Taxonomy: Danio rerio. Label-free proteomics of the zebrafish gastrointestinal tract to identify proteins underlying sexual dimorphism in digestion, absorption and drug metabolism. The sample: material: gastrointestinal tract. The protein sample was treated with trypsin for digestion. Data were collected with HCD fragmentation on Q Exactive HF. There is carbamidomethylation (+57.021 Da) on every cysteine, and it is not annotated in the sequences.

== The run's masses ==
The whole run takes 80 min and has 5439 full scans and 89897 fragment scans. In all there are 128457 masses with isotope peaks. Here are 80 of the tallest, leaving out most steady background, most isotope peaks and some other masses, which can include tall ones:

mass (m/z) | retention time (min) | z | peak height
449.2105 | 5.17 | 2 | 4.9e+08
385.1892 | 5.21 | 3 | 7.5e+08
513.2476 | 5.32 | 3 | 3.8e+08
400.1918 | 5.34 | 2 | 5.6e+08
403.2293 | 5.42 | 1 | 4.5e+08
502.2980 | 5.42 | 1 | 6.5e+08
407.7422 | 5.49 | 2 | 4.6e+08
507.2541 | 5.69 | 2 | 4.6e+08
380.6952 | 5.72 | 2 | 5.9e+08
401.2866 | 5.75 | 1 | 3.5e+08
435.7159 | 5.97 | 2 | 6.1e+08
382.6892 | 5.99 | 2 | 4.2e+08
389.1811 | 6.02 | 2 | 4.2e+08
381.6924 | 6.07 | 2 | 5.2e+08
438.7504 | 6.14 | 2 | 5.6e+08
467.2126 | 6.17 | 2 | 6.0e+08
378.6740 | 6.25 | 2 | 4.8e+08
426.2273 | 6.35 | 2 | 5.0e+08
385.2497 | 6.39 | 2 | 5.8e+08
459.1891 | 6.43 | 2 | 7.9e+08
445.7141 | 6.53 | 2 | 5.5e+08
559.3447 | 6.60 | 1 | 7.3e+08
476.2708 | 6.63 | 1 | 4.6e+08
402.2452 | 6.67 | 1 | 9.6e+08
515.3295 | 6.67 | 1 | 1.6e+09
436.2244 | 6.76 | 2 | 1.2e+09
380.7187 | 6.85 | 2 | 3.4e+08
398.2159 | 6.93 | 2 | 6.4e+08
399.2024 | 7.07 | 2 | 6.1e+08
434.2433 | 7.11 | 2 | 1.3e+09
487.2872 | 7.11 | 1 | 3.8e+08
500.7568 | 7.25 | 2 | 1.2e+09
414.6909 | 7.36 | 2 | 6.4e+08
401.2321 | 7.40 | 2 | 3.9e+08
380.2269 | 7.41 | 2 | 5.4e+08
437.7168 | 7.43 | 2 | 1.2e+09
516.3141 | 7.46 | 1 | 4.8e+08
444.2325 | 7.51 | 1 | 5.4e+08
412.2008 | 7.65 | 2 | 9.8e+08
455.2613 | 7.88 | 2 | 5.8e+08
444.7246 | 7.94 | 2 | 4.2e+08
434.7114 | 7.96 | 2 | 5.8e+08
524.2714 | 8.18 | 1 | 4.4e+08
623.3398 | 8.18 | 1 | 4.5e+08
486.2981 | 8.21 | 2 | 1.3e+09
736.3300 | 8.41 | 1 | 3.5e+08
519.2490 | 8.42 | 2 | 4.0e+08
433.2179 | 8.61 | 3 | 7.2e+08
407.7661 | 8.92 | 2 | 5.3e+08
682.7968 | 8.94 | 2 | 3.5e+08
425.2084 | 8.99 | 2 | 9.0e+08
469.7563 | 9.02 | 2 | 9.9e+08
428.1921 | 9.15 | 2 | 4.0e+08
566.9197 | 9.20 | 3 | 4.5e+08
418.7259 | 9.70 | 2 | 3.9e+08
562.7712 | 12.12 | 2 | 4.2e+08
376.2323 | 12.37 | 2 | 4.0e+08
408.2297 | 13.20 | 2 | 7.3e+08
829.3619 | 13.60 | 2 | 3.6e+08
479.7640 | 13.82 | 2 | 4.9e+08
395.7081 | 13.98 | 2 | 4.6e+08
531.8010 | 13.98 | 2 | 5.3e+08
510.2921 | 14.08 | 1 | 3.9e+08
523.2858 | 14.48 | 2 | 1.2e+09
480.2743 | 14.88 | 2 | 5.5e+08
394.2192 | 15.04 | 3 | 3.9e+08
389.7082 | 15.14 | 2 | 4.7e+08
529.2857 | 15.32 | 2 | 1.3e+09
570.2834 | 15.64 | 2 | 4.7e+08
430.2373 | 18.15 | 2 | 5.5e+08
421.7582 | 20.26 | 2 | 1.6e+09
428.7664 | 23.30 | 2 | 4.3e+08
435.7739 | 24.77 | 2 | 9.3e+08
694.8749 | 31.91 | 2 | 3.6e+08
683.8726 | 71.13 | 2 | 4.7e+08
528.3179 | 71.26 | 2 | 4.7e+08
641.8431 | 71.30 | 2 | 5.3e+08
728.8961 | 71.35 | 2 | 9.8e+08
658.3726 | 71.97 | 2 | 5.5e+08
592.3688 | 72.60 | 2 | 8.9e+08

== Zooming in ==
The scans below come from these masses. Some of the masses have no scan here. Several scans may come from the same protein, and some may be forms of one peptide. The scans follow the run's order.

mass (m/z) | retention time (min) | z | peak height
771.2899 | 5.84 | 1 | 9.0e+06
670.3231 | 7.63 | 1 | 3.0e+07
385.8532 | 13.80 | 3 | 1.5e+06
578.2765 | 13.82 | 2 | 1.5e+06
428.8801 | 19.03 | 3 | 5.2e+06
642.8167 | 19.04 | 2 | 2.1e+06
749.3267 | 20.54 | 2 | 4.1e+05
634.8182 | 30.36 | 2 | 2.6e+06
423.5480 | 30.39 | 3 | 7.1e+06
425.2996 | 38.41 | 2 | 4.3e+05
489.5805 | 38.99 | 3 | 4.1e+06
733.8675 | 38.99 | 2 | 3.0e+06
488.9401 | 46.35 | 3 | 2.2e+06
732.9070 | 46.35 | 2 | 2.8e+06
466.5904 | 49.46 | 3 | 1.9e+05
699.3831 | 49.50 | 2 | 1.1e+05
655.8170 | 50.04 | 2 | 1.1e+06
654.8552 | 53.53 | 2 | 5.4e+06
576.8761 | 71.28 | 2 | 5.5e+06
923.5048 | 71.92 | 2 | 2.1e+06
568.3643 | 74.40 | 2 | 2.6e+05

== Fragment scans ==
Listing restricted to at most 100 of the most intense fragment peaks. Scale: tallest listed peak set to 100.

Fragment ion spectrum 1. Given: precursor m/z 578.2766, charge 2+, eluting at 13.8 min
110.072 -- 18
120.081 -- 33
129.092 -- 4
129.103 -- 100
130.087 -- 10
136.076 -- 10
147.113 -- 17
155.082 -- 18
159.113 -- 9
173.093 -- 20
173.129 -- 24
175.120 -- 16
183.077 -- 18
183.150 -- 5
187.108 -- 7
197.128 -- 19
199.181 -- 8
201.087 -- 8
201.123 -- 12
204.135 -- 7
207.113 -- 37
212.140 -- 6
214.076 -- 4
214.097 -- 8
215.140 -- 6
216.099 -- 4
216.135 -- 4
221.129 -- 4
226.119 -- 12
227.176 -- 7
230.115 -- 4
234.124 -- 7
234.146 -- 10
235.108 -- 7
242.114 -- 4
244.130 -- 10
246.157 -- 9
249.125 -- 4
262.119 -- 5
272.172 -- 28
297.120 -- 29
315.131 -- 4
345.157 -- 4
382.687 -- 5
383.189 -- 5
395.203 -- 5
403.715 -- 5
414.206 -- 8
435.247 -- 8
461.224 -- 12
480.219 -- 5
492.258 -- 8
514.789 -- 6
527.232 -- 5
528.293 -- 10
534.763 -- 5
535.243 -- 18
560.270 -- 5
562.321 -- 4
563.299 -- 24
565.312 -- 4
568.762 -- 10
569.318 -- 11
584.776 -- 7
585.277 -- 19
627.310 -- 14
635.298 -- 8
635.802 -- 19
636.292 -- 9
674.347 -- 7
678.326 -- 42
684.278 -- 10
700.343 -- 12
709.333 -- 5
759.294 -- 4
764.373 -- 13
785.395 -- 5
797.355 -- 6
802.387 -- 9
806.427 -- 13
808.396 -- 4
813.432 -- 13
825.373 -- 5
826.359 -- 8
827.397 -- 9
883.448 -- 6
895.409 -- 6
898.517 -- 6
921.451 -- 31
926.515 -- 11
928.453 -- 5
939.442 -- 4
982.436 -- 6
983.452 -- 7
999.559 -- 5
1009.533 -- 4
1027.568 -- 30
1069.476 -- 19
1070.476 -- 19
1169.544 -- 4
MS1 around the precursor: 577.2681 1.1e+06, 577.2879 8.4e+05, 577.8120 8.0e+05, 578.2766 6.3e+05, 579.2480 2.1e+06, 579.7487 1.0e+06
Best match: SFDKDAMVSR 99%
Marked peaks:
| m/z | ion |
|---|---|
| 120.081 | F immonium |
| 175.120 | y1+ |
| 207.113 | a2+ |
| 235.108 | b2+ |
| 395.203 | y7-NH3++ |
| 403.715 | y7++ |
| 461.224 | y8++ |
| 492.258 | y4+ |
| 534.763 | y9++ |
| 563.299 | y5+ |
| 678.326 | y6+ |
| 806.427 | y7+ |
| 921.451 | y8+ |

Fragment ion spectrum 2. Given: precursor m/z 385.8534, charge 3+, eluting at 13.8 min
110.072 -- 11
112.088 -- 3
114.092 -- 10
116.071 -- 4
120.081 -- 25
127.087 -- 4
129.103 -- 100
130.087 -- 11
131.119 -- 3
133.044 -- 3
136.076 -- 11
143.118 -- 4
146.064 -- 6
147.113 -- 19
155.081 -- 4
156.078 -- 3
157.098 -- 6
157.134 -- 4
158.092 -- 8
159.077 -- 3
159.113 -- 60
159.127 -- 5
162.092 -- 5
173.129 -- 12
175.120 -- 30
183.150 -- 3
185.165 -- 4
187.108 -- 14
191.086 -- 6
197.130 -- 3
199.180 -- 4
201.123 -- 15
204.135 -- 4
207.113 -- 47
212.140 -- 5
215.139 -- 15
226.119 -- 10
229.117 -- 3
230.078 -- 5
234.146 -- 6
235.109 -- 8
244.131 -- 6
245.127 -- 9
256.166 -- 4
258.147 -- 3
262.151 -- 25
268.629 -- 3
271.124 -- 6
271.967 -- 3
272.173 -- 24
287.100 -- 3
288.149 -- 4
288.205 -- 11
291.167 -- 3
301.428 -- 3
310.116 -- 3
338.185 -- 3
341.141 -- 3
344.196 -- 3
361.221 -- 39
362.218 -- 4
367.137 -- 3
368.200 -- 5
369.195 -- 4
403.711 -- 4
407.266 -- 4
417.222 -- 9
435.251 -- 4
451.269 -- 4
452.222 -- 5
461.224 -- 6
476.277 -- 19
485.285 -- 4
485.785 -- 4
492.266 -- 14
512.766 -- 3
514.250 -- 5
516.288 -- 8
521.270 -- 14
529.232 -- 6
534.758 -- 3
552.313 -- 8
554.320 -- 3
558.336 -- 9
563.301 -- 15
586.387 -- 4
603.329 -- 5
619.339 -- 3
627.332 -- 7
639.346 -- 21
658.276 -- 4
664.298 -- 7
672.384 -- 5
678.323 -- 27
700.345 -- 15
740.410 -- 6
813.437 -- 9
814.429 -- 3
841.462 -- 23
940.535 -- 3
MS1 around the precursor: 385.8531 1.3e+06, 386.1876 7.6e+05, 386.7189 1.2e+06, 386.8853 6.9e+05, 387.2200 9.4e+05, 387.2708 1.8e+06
The same neutral mass as scan 1, at another charge and at about the same time. Shared peaks include that scan's b2+, y1+, y4+, y5+, y6+, y7++, y8++ and y9++.
Best match: SFDKDAMVSR 99%
Marked peaks:
| m/z | ion |
|---|---|
| 112.088 | R-NH3 immonium |
| 120.081 | F immonium |
| 158.092 | y1-NH3+ |
| 175.120 | y1+ |
| 207.113 | a2+ |
| 235.109 | b2+ |
| 245.127 | y2-NH3+ |
| 262.151 | y2+ |
| 344.196 | y3-NH3+ |
| 361.221 | y3+ |
| 403.711 | y7++ |
| 452.222 | y8-H2O++ |
| 461.224 | y8++ |
| 492.266 | y4+ |
| 534.758 | y9++ |
| 563.301 | y5+ |
| 664.298 | b6+ |
| 678.323 | y6+ |

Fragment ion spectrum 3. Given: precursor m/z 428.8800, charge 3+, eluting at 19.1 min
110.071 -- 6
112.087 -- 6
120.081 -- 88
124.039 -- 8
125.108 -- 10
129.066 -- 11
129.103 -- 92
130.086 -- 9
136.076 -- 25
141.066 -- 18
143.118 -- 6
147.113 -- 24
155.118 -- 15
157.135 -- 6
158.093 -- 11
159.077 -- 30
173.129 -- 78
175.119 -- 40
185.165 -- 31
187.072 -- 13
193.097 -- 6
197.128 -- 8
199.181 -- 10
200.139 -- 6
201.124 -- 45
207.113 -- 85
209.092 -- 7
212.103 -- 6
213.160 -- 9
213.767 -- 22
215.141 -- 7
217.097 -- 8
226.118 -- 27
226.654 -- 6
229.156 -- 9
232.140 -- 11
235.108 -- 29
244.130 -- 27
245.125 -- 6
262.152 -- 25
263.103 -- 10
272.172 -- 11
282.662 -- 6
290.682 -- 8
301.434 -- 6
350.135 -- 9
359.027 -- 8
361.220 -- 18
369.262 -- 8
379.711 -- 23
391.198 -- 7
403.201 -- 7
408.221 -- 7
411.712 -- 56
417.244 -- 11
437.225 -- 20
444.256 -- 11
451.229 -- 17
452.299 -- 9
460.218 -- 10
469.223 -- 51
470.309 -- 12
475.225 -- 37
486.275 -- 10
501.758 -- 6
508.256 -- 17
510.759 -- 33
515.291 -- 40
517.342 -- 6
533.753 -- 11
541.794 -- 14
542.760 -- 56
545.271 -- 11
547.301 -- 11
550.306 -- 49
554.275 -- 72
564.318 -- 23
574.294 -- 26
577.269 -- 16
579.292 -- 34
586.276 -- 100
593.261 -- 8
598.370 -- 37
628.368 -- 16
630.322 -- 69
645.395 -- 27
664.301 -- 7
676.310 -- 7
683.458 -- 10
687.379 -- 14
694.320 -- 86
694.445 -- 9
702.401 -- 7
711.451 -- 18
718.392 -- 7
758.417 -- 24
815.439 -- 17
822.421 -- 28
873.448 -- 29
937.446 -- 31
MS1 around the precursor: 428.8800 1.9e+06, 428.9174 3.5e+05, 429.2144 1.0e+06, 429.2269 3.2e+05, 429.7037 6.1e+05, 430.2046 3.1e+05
Compared with scan 2, the neutral mass is about 129.08 Da heavier. The peaks in common include that scan's y1+, y2+ and y3+.
Best match: LSFDKDAM[Oxidation]VSR 99%
Marked peaks:
| m/z | ion |
|---|---|
| 112.087 | R-NH3 immonium |
| 120.081 | F immonium |
| 158.093 | y1-NH3+ |
| 173.129 | a2+ |
| 175.119 | y1+ |
| 201.124 | b2+ |
| 245.125 | y2-NH3+ |
| 262.152 | y2+ |
| 350.135 | internal SFD |
| 361.220 | y3+ |
| 379.711 | y7-CH4SO++ |
| 391.198 | internal FDK |
| 403.201 | y7-NH3++ |
| 411.712 | y7++ |
| 437.225 | y8-CH4SO++ |
| 444.256 | y4-CH4SO+ |
| 460.218 | y8-H2O++ |
| 469.223 | y8++ |
| 508.256 | y4+ |
| 510.759 | y9-CH4SO++ |
| 515.291 | y5-CH4SO+ |
| 533.753 | y9-H2O++ |
| 542.760 | y9++ |
| 554.275 | y10-CH4SO++ |
| 574.294 | b5-NH3+ |
| 577.269 | y10-H2O++ |
| 579.292 | y5+ |
| 586.276 | y10++ |
| 630.322 | y6-CH4SO+ |
| 676.310 | y6-H2O+ |
| 694.320 | y6+ |
| 758.417 | y7-CH4SO+ |
| 822.421 | y7+ |
| 873.448 | y8-CH4SO+ |
| 937.446 | y8+ |
Another precursor seems to contribute: RIVTQLVNEGR, 3+, precursor 428.92. Ions: y2+ 232.140, b3+ 369.262, b4+ 470.309, y4+ 475.225, b5+ 598.370, y6+ 687.379, b6+ 711.451, y7+ 815.439

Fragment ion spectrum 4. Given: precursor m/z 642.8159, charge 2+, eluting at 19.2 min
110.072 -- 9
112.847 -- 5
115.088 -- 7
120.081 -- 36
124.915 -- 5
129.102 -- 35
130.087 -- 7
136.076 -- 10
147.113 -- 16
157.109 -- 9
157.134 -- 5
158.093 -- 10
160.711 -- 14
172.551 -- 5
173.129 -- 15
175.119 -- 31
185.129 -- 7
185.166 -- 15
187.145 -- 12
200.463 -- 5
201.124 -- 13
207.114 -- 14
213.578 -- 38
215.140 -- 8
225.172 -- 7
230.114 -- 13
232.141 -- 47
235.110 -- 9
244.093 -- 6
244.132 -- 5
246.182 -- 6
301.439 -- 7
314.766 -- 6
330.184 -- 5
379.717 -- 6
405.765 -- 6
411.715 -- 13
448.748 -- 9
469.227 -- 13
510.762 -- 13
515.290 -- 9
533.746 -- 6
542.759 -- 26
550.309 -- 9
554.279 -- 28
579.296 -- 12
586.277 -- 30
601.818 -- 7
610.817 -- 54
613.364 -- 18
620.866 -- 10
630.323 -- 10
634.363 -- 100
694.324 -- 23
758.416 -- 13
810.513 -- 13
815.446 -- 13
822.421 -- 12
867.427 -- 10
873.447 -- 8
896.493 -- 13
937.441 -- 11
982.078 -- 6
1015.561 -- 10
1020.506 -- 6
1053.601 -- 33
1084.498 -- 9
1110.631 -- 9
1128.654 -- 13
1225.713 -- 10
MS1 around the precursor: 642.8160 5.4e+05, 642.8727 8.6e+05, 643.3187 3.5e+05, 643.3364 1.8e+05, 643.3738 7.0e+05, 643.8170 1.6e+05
The same neutral mass as scan 3, at another charge and at about the same time. The peaks in common include scan 3's y5+, y6+, y7+, y7++, y8+, y8++, y9++ and y10++.
Best match: LSFDKDAM[Oxidation]VSR 99%
Marked peaks:
| m/z | ion |
|---|---|
| 120.081 | F immonium |
| 157.109 | y1-H2O+ |
| 158.093 | y1-NH3+ |
| 173.129 | a2+ |
| 175.119 | y1+ |
| 201.124 | b2+ |
| 330.184 | b3-H2O+ |
| 411.715 | y7++ |
| 469.227 | y8++ |
| 510.762 | y9-CH4SO++ |
| 533.746 | y9-H2O++ |
| 542.759 | y9++ |
| 554.279 | y10-CH4SO++ |
| 579.296 | y5+ |
| 586.277 | y10++ |
| 610.817 | precursor-CH4SO++ |
| 630.323 | y6-CH4SO+ |
| 694.324 | y6+ |
| 758.416 | y7-CH4SO+ |
| 822.421 | y7+ |
| 873.447 | y8-CH4SO+ |
| 937.441 | y8+ |
| 1084.498 | y9+ |

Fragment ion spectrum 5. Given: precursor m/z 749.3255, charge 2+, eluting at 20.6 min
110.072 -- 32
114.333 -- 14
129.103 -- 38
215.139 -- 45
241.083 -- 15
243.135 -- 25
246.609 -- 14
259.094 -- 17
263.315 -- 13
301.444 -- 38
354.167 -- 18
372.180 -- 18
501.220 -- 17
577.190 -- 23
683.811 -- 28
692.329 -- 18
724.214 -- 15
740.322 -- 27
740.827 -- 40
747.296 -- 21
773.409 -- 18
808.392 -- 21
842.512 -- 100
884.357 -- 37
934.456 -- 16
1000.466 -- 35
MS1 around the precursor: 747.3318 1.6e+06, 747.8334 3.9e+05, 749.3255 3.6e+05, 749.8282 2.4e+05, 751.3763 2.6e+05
Best match: ELEEIHGIHCNM[Oxidation] 98%
Marked peaks:
| m/z | ion |
|---|---|
| 110.072 | H immonium |
| 215.139 | a2+ |
| 241.083 | internal EE-H2O |
| 243.135 | b2+ |
| 259.094 | internal EE |
| 354.167 | b3-H2O+ |
| 372.180 | b3+ |
| 501.220 | b4+ |
| 577.190 | y4+ |
| 740.322 | precursor-H2O++ |
| 740.827 | precursor-H2O++ M+1 |
| 747.296 | y6+ |
| 808.392 | b7+ |
| 884.357 | y7+ |

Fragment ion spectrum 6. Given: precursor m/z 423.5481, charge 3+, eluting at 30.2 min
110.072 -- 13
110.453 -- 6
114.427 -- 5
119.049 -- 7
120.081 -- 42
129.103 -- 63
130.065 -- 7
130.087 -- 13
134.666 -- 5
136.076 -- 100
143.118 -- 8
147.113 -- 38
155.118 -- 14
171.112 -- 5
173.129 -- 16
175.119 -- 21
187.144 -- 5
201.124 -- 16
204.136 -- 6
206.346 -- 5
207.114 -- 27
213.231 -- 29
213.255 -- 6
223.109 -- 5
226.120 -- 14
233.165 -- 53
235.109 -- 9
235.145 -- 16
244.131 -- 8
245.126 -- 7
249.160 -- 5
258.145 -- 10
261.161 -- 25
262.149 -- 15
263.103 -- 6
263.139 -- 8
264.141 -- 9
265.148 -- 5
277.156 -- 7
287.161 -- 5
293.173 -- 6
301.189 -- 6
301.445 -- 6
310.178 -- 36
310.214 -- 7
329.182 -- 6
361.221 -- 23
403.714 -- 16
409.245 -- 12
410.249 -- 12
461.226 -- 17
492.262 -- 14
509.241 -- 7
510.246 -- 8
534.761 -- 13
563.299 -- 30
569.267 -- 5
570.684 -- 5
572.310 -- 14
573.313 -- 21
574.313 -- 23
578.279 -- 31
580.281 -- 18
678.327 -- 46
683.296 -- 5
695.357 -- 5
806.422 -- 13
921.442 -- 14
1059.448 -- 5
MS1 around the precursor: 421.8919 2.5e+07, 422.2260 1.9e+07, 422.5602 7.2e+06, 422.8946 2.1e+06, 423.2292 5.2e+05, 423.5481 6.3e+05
Relative to scan 4, this peptide measures about 15.99 Da lighter. Shared peaks include that scan's b2+ and y1+. Shifted by that mass, divided by the ion's charge: scan 4's y5+ to 563.299, y6+ to 678.327, y7+ to 806.422, y7++ to 403.714, y8+ to 921.442.
Best match: LSFDKDAMVSR 99%
Marked peaks:
| m/z | ion |
|---|---|
| 120.081 | F immonium |
| 173.129 | a2+ |
| 175.119 | y1+ |
| 201.124 | b2+ |
| 245.126 | y2-NH3+ |
| 262.149 | y2+ |
| 361.221 | y3+ |
| 403.714 | y7++ |
| 461.226 | y8++ |
| 492.262 | y4+ |
| 534.761 | y9++ |
| 563.299 | y5+ |
| 569.267 | y10-H2O++ |
| 578.279 | y10++ |
| 678.327 | y6+ |
| 806.422 | y7+ |
| 921.442 | y8+ |

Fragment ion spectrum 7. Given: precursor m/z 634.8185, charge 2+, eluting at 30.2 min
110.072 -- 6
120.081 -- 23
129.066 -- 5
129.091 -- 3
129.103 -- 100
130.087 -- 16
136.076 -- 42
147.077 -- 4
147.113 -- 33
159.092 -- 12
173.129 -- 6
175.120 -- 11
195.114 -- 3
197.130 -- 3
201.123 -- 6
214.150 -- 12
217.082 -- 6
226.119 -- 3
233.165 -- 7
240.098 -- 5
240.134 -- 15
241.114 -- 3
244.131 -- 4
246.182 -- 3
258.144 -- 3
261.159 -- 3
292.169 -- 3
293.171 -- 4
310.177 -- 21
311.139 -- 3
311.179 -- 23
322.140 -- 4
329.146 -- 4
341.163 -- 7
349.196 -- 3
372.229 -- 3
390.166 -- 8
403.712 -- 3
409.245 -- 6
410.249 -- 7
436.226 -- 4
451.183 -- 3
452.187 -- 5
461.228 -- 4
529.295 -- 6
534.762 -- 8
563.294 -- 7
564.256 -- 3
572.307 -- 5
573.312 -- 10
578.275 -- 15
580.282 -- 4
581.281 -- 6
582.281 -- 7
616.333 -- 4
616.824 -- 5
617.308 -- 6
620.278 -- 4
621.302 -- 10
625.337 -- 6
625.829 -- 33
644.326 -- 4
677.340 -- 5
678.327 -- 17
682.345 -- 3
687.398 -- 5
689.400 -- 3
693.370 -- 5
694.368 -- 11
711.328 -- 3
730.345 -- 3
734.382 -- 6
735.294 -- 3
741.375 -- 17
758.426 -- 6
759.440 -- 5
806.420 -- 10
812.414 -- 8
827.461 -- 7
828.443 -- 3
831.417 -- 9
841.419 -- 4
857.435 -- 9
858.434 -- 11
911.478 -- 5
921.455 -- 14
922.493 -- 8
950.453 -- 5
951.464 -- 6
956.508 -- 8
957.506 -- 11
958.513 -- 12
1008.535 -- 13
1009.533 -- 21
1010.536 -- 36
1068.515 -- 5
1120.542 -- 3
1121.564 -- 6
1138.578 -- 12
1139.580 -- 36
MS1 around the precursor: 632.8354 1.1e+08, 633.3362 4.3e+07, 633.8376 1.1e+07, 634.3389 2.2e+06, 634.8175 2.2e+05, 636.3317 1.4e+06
Same neutral mass as scan 6, at another charge and at about the same time. Shared peaks include scan 6's y5+, y6+, y7+, y7++, y8+, y8++, y9++ and y10++.
Best match: LSFDKDAMVSR 90%
Marked peaks:
| m/z | ion |
|---|---|
| 120.081 | F immonium |
| 173.129 | a2+ |
| 175.120 | y1+ |
| 201.123 | b2+ |
| 403.712 | y7++ |
| 461.228 | y8++ |
| 534.762 | y9++ |
| 563.294 | y5+ |
| 573.312 | b5-H2O+ |
| 578.275 | y10++ |
| 678.327 | y6+ |
| 806.420 | y7+ |
| 921.455 | y8+ |
| 1068.515 | y9+ |
Another precursor seems to contribute: ATWVAPDGPVEK, 2+, precursor 635.33. Ions: y1+ 147.113, y5+ 529.295, y6+ 644.326, y7+ 741.375, y8+ 812.414, y9+ 911.478

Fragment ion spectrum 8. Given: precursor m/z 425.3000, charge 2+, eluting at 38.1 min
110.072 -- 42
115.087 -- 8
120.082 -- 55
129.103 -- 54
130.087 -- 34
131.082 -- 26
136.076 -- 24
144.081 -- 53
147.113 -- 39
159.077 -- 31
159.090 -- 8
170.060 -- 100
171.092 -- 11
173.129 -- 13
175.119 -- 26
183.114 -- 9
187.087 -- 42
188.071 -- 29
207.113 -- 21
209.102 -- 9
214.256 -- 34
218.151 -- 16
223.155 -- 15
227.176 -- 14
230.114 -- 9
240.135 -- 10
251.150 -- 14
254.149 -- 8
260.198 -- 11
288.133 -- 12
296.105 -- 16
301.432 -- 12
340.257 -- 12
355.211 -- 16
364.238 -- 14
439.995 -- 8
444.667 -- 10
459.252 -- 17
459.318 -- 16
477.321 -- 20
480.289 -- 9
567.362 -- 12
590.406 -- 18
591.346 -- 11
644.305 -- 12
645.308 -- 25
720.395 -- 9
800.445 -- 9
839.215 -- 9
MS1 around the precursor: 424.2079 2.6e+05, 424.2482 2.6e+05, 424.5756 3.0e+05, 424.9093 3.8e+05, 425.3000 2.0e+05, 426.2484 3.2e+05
Best match: HLILLIK 70%
Marked peaks:
| m/z | ion |
|---|---|
| 110.072 | H immonium |
| 129.103 | y1-H2O+ |
| 130.087 | y1-NH3+ |
| 147.113 | y1+ |
| 223.155 | a2+ |
| 251.150 | b2+ |
| 260.198 | y2+ |
| 364.238 | b3+ |
| 477.321 | b4+ |
| 590.406 | b5+ |

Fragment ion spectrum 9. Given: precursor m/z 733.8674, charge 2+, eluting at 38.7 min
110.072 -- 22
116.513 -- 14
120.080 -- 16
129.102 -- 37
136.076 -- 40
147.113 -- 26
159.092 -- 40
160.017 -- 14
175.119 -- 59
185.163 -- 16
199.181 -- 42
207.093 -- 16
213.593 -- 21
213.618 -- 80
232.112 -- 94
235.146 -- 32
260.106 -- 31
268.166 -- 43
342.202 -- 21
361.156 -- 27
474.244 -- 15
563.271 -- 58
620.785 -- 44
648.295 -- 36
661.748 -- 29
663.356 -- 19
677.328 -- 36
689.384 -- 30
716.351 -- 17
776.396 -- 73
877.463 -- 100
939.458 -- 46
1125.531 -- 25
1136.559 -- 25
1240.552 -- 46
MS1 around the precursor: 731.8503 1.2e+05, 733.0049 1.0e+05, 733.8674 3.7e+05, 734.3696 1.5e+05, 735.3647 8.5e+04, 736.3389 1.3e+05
Best match: ILDWYKENTER 99%
Marked peaks:
| m/z | ion |
|---|---|
| 136.076 | Y immonium |
| 159.092 | W immonium |
| 175.119 | y1+ |
| 199.181 | a2+ |
| 342.202 | b3+ |
| 563.271 | y8++ |
| 620.785 | y9++ |
| 648.295 | y5+ |
| 677.328 | y10++ |
| 776.396 | y6+ |
| 939.458 | y7+ |
| 1125.531 | y8+ |
| 1240.552 | y9+ |

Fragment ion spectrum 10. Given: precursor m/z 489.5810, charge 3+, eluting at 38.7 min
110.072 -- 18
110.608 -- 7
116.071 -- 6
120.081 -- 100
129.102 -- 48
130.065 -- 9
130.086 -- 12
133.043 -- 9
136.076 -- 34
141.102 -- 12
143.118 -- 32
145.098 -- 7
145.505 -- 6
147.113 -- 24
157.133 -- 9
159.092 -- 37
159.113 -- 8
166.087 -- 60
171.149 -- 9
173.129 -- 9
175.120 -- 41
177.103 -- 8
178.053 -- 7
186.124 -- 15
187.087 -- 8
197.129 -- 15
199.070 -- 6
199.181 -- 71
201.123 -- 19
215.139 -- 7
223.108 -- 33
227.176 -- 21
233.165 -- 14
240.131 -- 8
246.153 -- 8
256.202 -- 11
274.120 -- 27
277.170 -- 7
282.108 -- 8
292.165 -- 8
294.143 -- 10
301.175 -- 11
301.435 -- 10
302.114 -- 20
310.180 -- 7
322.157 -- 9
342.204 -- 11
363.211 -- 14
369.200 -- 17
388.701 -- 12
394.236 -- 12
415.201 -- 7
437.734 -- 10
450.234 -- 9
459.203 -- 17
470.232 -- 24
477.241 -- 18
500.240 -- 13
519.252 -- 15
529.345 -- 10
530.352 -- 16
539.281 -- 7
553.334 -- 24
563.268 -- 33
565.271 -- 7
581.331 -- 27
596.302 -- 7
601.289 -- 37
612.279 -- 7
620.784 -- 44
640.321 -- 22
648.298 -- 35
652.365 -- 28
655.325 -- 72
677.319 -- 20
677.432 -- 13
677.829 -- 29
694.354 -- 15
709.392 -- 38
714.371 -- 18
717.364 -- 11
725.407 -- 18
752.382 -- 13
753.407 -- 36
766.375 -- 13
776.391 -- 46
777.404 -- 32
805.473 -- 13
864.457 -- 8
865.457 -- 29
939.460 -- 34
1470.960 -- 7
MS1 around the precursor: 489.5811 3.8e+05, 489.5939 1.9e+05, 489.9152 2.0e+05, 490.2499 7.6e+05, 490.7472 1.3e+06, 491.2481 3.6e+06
Same neutral mass as scan 9, at another charge and at about the same time. Recurring here: that scan's b3+, y1+, y5+, y6+, y7+, y8++, y9++ and y10++.
Best match: ILDWYKENTER 99%
Marked peaks:
| m/z | ion |
|---|---|
| 136.076 | Y immonium |
| 159.092 | W immonium |
| 175.120 | y1+ |
| 199.181 | a2+ |
| 227.176 | b2+ |
| 342.204 | b3+ |
| 388.701 | y6++ |
| 415.201 | internal LDW |
| 470.232 | y7++ |
| 519.252 | y4+ |
| 563.268 | y8++ |
| 612.279 | y9-NH3++ |
| 620.784 | y9++ |
| 648.298 | y5+ |
| 677.319 | y10++ |
| 776.391 | y6+ |
| 939.460 | y7+ |

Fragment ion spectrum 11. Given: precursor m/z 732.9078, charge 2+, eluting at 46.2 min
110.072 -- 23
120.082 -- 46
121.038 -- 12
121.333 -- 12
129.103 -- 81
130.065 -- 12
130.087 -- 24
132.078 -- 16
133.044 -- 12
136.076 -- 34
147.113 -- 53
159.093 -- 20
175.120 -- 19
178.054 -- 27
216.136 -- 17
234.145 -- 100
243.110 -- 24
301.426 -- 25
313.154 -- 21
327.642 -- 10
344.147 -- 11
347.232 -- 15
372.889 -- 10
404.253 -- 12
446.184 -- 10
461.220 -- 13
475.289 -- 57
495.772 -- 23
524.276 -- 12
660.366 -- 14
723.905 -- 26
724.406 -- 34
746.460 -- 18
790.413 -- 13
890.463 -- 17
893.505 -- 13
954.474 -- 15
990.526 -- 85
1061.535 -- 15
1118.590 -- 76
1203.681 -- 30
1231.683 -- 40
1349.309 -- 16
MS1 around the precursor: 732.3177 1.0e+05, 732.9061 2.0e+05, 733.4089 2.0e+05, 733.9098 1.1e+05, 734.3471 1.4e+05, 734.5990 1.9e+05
Best match: RLISLYEDAGISK 99%
Marked peaks:
| m/z | ion |
|---|---|
| 129.103 | y1-H2O+ |
| 130.087 | y1-NH3+ |
| 136.076 | Y immonium |
| 147.113 | y1+ |
| 216.136 | y2-H2O+ |
| 234.145 | y2+ |
| 347.232 | y3+ |
| 404.253 | y4+ |
| 475.289 | y5+ |
| 495.772 | b8++ |
| 723.905 | precursor-H2O++ |
| 724.406 | precursor-NH3++ |
| 746.460 | b6+ |
| 990.526 | b8+ |
| 1118.590 | b10+ |
| 1203.681 | a11+ |
| 1231.683 | b11+ |

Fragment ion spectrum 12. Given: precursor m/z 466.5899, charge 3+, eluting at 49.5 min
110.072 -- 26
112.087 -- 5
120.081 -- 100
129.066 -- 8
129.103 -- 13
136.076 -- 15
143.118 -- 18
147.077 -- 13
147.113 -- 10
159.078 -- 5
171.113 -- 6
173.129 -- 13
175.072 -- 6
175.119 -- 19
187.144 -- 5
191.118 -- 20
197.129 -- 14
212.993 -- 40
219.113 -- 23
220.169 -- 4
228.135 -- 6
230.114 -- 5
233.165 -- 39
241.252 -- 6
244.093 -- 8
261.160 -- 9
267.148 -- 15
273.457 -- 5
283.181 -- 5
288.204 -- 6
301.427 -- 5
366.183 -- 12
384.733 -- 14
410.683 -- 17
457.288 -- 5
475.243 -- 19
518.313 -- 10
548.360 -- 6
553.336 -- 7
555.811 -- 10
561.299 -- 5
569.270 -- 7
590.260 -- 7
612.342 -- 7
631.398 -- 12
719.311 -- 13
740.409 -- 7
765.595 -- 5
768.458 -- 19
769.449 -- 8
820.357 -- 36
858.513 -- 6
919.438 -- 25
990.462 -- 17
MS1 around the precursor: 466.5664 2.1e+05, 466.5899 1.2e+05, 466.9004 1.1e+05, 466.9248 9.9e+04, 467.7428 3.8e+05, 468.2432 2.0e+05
Best match: SSINEVHLVIMR 99%
Marked peaks:
| m/z | ion |
|---|---|
| 110.072 | H immonium |
| 112.087 | R-NH3 immonium |
| 147.077 | a2+ |
| 175.072 | b2+ |
| 175.119 | y1+ |
| 384.733 | y6++ |
| 518.313 | y4+ |
| 555.811 | y9++ |
| 631.398 | y5+ |
| 768.458 | y6+ |

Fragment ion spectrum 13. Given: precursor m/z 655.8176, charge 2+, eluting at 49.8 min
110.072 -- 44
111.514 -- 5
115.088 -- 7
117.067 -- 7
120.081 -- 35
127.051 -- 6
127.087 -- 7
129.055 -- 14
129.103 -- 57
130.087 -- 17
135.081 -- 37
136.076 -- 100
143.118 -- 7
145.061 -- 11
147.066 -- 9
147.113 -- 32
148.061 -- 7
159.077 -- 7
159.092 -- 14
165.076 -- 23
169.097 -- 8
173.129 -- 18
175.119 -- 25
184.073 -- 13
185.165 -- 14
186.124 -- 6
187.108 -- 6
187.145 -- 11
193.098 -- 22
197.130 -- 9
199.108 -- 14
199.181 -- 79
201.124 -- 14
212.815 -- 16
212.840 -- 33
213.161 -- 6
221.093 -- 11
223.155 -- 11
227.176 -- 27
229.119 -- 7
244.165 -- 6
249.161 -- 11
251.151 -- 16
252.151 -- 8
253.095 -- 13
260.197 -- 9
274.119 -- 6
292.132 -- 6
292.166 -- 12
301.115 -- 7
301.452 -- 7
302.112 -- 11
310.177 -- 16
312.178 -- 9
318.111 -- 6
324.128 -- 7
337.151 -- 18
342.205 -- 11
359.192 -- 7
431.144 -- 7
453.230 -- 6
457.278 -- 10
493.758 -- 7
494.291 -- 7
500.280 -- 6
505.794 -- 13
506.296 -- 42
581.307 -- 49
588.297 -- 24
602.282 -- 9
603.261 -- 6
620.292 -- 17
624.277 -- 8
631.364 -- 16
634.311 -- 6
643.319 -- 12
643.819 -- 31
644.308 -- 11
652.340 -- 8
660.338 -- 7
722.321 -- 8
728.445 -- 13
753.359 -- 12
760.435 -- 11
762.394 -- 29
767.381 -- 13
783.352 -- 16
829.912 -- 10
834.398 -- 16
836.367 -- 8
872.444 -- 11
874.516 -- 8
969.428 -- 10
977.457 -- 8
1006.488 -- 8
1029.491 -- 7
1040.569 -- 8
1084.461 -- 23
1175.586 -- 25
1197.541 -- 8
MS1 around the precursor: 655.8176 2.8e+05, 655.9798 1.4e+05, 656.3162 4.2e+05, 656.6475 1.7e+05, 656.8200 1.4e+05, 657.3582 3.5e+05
Compared with scan 9, this peptide measures about 156.10 Da lighter. The peaks in common include scan 9's b3+. Shifted by that mass: that scan's y6+ to 620.292 (y5+ here), y7+ to 783.352 (y6+ here), y8+ to 969.428 (y7+ here), y9+ to 1084.461 (y8+ here).
Best match: ILDWYKENTE 85%
Marked peaks:
| m/z | ion |
|---|---|
| 136.076 | Y immonium |
| 148.061 | y1+ |
| 159.092 | W immonium |
| 199.181 | a2+ |
| 227.176 | b2+ |
| 342.205 | b3+ |
| 602.282 | y5-H2O+ |
| 603.261 | y5-NH3+ |
| 620.292 | y5+ |
| 783.352 | y6+ |
| 969.428 | y7+ |
| 1084.461 | y8+ |
| 1197.541 | y9+ |

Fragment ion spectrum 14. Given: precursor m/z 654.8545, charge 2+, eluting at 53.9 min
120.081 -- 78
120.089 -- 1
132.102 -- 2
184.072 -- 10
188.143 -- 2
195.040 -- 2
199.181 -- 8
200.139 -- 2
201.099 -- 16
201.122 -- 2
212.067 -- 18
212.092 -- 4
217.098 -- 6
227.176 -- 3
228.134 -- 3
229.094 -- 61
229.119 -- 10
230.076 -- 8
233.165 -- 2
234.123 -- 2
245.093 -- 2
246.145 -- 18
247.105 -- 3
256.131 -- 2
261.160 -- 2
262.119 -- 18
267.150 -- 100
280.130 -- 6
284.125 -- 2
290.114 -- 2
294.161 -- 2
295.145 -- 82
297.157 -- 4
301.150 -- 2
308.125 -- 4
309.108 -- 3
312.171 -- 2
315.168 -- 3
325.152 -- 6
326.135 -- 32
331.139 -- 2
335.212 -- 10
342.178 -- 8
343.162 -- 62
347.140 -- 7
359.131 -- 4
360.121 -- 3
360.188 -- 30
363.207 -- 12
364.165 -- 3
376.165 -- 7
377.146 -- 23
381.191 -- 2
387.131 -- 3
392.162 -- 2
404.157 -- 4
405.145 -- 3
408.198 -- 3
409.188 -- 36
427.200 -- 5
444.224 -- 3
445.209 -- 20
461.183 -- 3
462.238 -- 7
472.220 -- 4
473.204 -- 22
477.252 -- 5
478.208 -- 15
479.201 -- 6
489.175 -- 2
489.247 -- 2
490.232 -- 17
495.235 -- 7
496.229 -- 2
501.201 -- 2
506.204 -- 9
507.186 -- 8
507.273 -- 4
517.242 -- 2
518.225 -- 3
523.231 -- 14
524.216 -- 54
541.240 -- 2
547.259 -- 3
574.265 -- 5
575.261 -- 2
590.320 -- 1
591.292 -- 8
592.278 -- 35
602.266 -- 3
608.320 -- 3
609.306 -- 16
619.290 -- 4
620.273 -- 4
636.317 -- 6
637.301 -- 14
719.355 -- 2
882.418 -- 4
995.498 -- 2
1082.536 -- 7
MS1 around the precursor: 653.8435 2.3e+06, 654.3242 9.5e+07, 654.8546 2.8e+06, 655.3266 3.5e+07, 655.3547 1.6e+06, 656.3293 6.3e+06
Best match: LISLYEDAGISK 90%
Marked peaks:
| m/z | ion |
|---|---|
| 199.181 | a2+ |
| 227.176 | b2+ |
| 360.188 | y7++ |
| 489.247 | y9-H2O++ |
| 590.320 | y6+ |
| 719.355 | y7+ |
| 882.418 | y8+ |
| 995.498 | y9+ |
| 1082.536 | y10+ |

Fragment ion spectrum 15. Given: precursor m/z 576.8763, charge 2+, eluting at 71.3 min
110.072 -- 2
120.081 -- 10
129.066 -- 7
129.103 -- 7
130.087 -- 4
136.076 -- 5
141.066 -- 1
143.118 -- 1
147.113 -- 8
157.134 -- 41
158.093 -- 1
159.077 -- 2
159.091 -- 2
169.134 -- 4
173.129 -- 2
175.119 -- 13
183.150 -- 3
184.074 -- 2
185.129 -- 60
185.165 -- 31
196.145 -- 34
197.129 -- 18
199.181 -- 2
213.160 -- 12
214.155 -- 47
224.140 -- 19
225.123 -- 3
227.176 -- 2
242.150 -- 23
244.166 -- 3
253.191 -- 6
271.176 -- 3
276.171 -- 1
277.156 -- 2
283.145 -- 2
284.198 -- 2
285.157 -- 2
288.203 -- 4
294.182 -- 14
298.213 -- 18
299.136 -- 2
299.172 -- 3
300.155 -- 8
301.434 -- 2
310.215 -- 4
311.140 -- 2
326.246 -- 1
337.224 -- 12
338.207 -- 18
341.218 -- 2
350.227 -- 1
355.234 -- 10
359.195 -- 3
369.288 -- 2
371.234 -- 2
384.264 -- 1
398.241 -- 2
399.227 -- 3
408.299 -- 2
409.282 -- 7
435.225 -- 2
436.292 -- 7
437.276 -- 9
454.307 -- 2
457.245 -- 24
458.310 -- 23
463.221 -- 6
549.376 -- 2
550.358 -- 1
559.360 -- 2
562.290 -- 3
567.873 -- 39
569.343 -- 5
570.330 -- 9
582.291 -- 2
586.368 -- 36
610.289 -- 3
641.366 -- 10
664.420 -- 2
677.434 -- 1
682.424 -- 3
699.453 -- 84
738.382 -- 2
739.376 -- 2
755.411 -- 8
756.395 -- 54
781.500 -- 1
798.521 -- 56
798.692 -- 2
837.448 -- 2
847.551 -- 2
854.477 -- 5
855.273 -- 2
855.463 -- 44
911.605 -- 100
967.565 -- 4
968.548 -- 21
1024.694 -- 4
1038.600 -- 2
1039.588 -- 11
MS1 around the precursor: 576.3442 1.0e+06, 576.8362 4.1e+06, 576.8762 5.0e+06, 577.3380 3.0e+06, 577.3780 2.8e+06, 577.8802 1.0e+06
Best match: QILVLQGLIR 99%
Marked peaks:
| m/z | ion |
|---|---|
| 158.093 | y1-NH3+ |
| 175.119 | y1+ |
| 185.165 | internal LV-CO |
| 199.181 | internal IL-CO |
| 213.160 | internal LV |
| 214.155 | a2+ |
| 224.140 | b2-H2O+ |
| 225.123 | b2-NH3+ |
| 227.176 | internal IL |
| 242.150 | b2+ |
| 271.176 | y2-NH3+ |
| 284.198 | internal GLI |
| 288.203 | y2+ |
| 299.172 | internal LQG |
| 326.246 | internal ILV |
| 337.224 | b3-H2O+ |
| 338.207 | b3-NH3+ |
| 341.218 | internal VLQ |
| 350.227 | y6++ |
| 355.234 | b3+ |
| 384.264 | y3-NH3+ |
| 398.241 | internal VLQG |
| 436.292 | b4-H2O+ |
| 437.276 | b4-NH3+ |
| 454.307 | b4+ |
| 458.310 | y4+ |
| 549.376 | b5-H2O+ |
| 550.358 | b5-NH3+ |
| 567.873 | precursor-H2O++ |
| 569.343 | y5-NH3+ |
| 586.368 | y5+ |
| 677.434 | b6-H2O+ |
| 682.424 | y6-NH3+ |
| 699.453 | y6+ |
| 781.500 | y7-NH3+ |
| 798.521 | y7+ |
| 911.605 | y8+ |
| 1024.694 | y9+ |

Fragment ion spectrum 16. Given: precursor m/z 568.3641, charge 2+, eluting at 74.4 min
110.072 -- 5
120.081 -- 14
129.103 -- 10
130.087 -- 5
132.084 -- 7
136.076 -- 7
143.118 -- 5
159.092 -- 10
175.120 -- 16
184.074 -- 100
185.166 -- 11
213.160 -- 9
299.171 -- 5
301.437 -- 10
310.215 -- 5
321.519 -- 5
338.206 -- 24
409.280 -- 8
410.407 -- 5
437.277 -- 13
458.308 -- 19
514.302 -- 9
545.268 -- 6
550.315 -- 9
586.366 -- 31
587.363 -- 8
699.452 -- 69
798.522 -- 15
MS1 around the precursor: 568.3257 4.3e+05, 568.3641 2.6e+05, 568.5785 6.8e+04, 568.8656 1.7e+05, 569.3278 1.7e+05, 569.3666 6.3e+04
Relative to scan 15, the neutral mass is about 17.02 Da lighter. The peaks in common include that scan's y1+, y4+, y5+, y6+ and y7+. Shifted by that mass: that scan's b3+ to 338.206, b4+ to 437.277.
Best match: [Gln->pyro-Glu]-QILVLQGLIR 99%
Marked peaks:
| m/z | ion |
|---|---|
| 175.120 | y1+ |
| 185.166 | internal LV-CO |
| 213.160 | internal LV |
| 299.171 | internal LQG |
| 310.215 | a3+ |
| 338.206 | b3+ |
| 409.280 | a4+ |
| 437.277 | b4+ |
| 458.308 | y4+ |
| 586.366 | y5+ |
| 699.452 | y6+ |
| 798.522 | y7+ |

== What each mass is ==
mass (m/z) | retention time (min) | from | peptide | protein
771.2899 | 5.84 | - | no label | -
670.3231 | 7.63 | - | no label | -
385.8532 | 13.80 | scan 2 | SFDKDAMVSR | taldo1
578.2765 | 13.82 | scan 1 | SFDKDAMVSR | taldo1
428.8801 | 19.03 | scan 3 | LSFDKDAM[Oxidation]VSR | taldo1
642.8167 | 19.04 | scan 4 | LSFDKDAM[Oxidation]VSR | taldo1
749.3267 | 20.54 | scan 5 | ELEEIHGIHCNM[Oxidation] | taldo1
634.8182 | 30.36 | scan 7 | LSFDKDAMVSR | taldo1
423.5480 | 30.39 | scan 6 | LSFDKDAMVSR | taldo1
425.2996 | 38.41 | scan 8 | HLILLIK (uncertain) | ubr4, if the peptide is right
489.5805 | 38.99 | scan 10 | ILDWYKENTER | taldo1
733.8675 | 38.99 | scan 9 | ILDWYKENTER | taldo1
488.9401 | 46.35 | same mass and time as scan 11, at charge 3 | RLISLYEDAGISK | taldo1
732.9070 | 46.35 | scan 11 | RLISLYEDAGISK | taldo1
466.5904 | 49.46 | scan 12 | SSINEVHLVIMR | ubr4
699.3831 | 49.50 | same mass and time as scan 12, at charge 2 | SSINEVHLVIMR | ubr4
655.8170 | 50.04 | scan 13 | ILDWYKENTE | taldo1
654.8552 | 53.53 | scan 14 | LISLYEDAGISK | taldo1
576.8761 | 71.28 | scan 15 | QILVLQGLIR | ubr4
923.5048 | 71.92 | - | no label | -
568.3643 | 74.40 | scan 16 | [Gln->pyro-Glu]-QILVLQGLIR | ubr4

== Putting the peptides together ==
- Scans 1, 2, 3, 4, 5, 6, 7, 9, 10, 11, 13 and 14: 7 peptides of Transaldolase (taldo1, Q6P6Y0). These scans cover residues 111-121, 124-136, 155-166 and 193-203 of its 337 residues.
- Scans 12, 15 and 16: 2 peptides of E3 ubiquitin-protein ligase UBR4 isoform X1 (ubr4, A0AC58IL79). These scans cover residues 3115-3126 and 3955-3964 of its 5240 residues. Scan 8 may belong here too.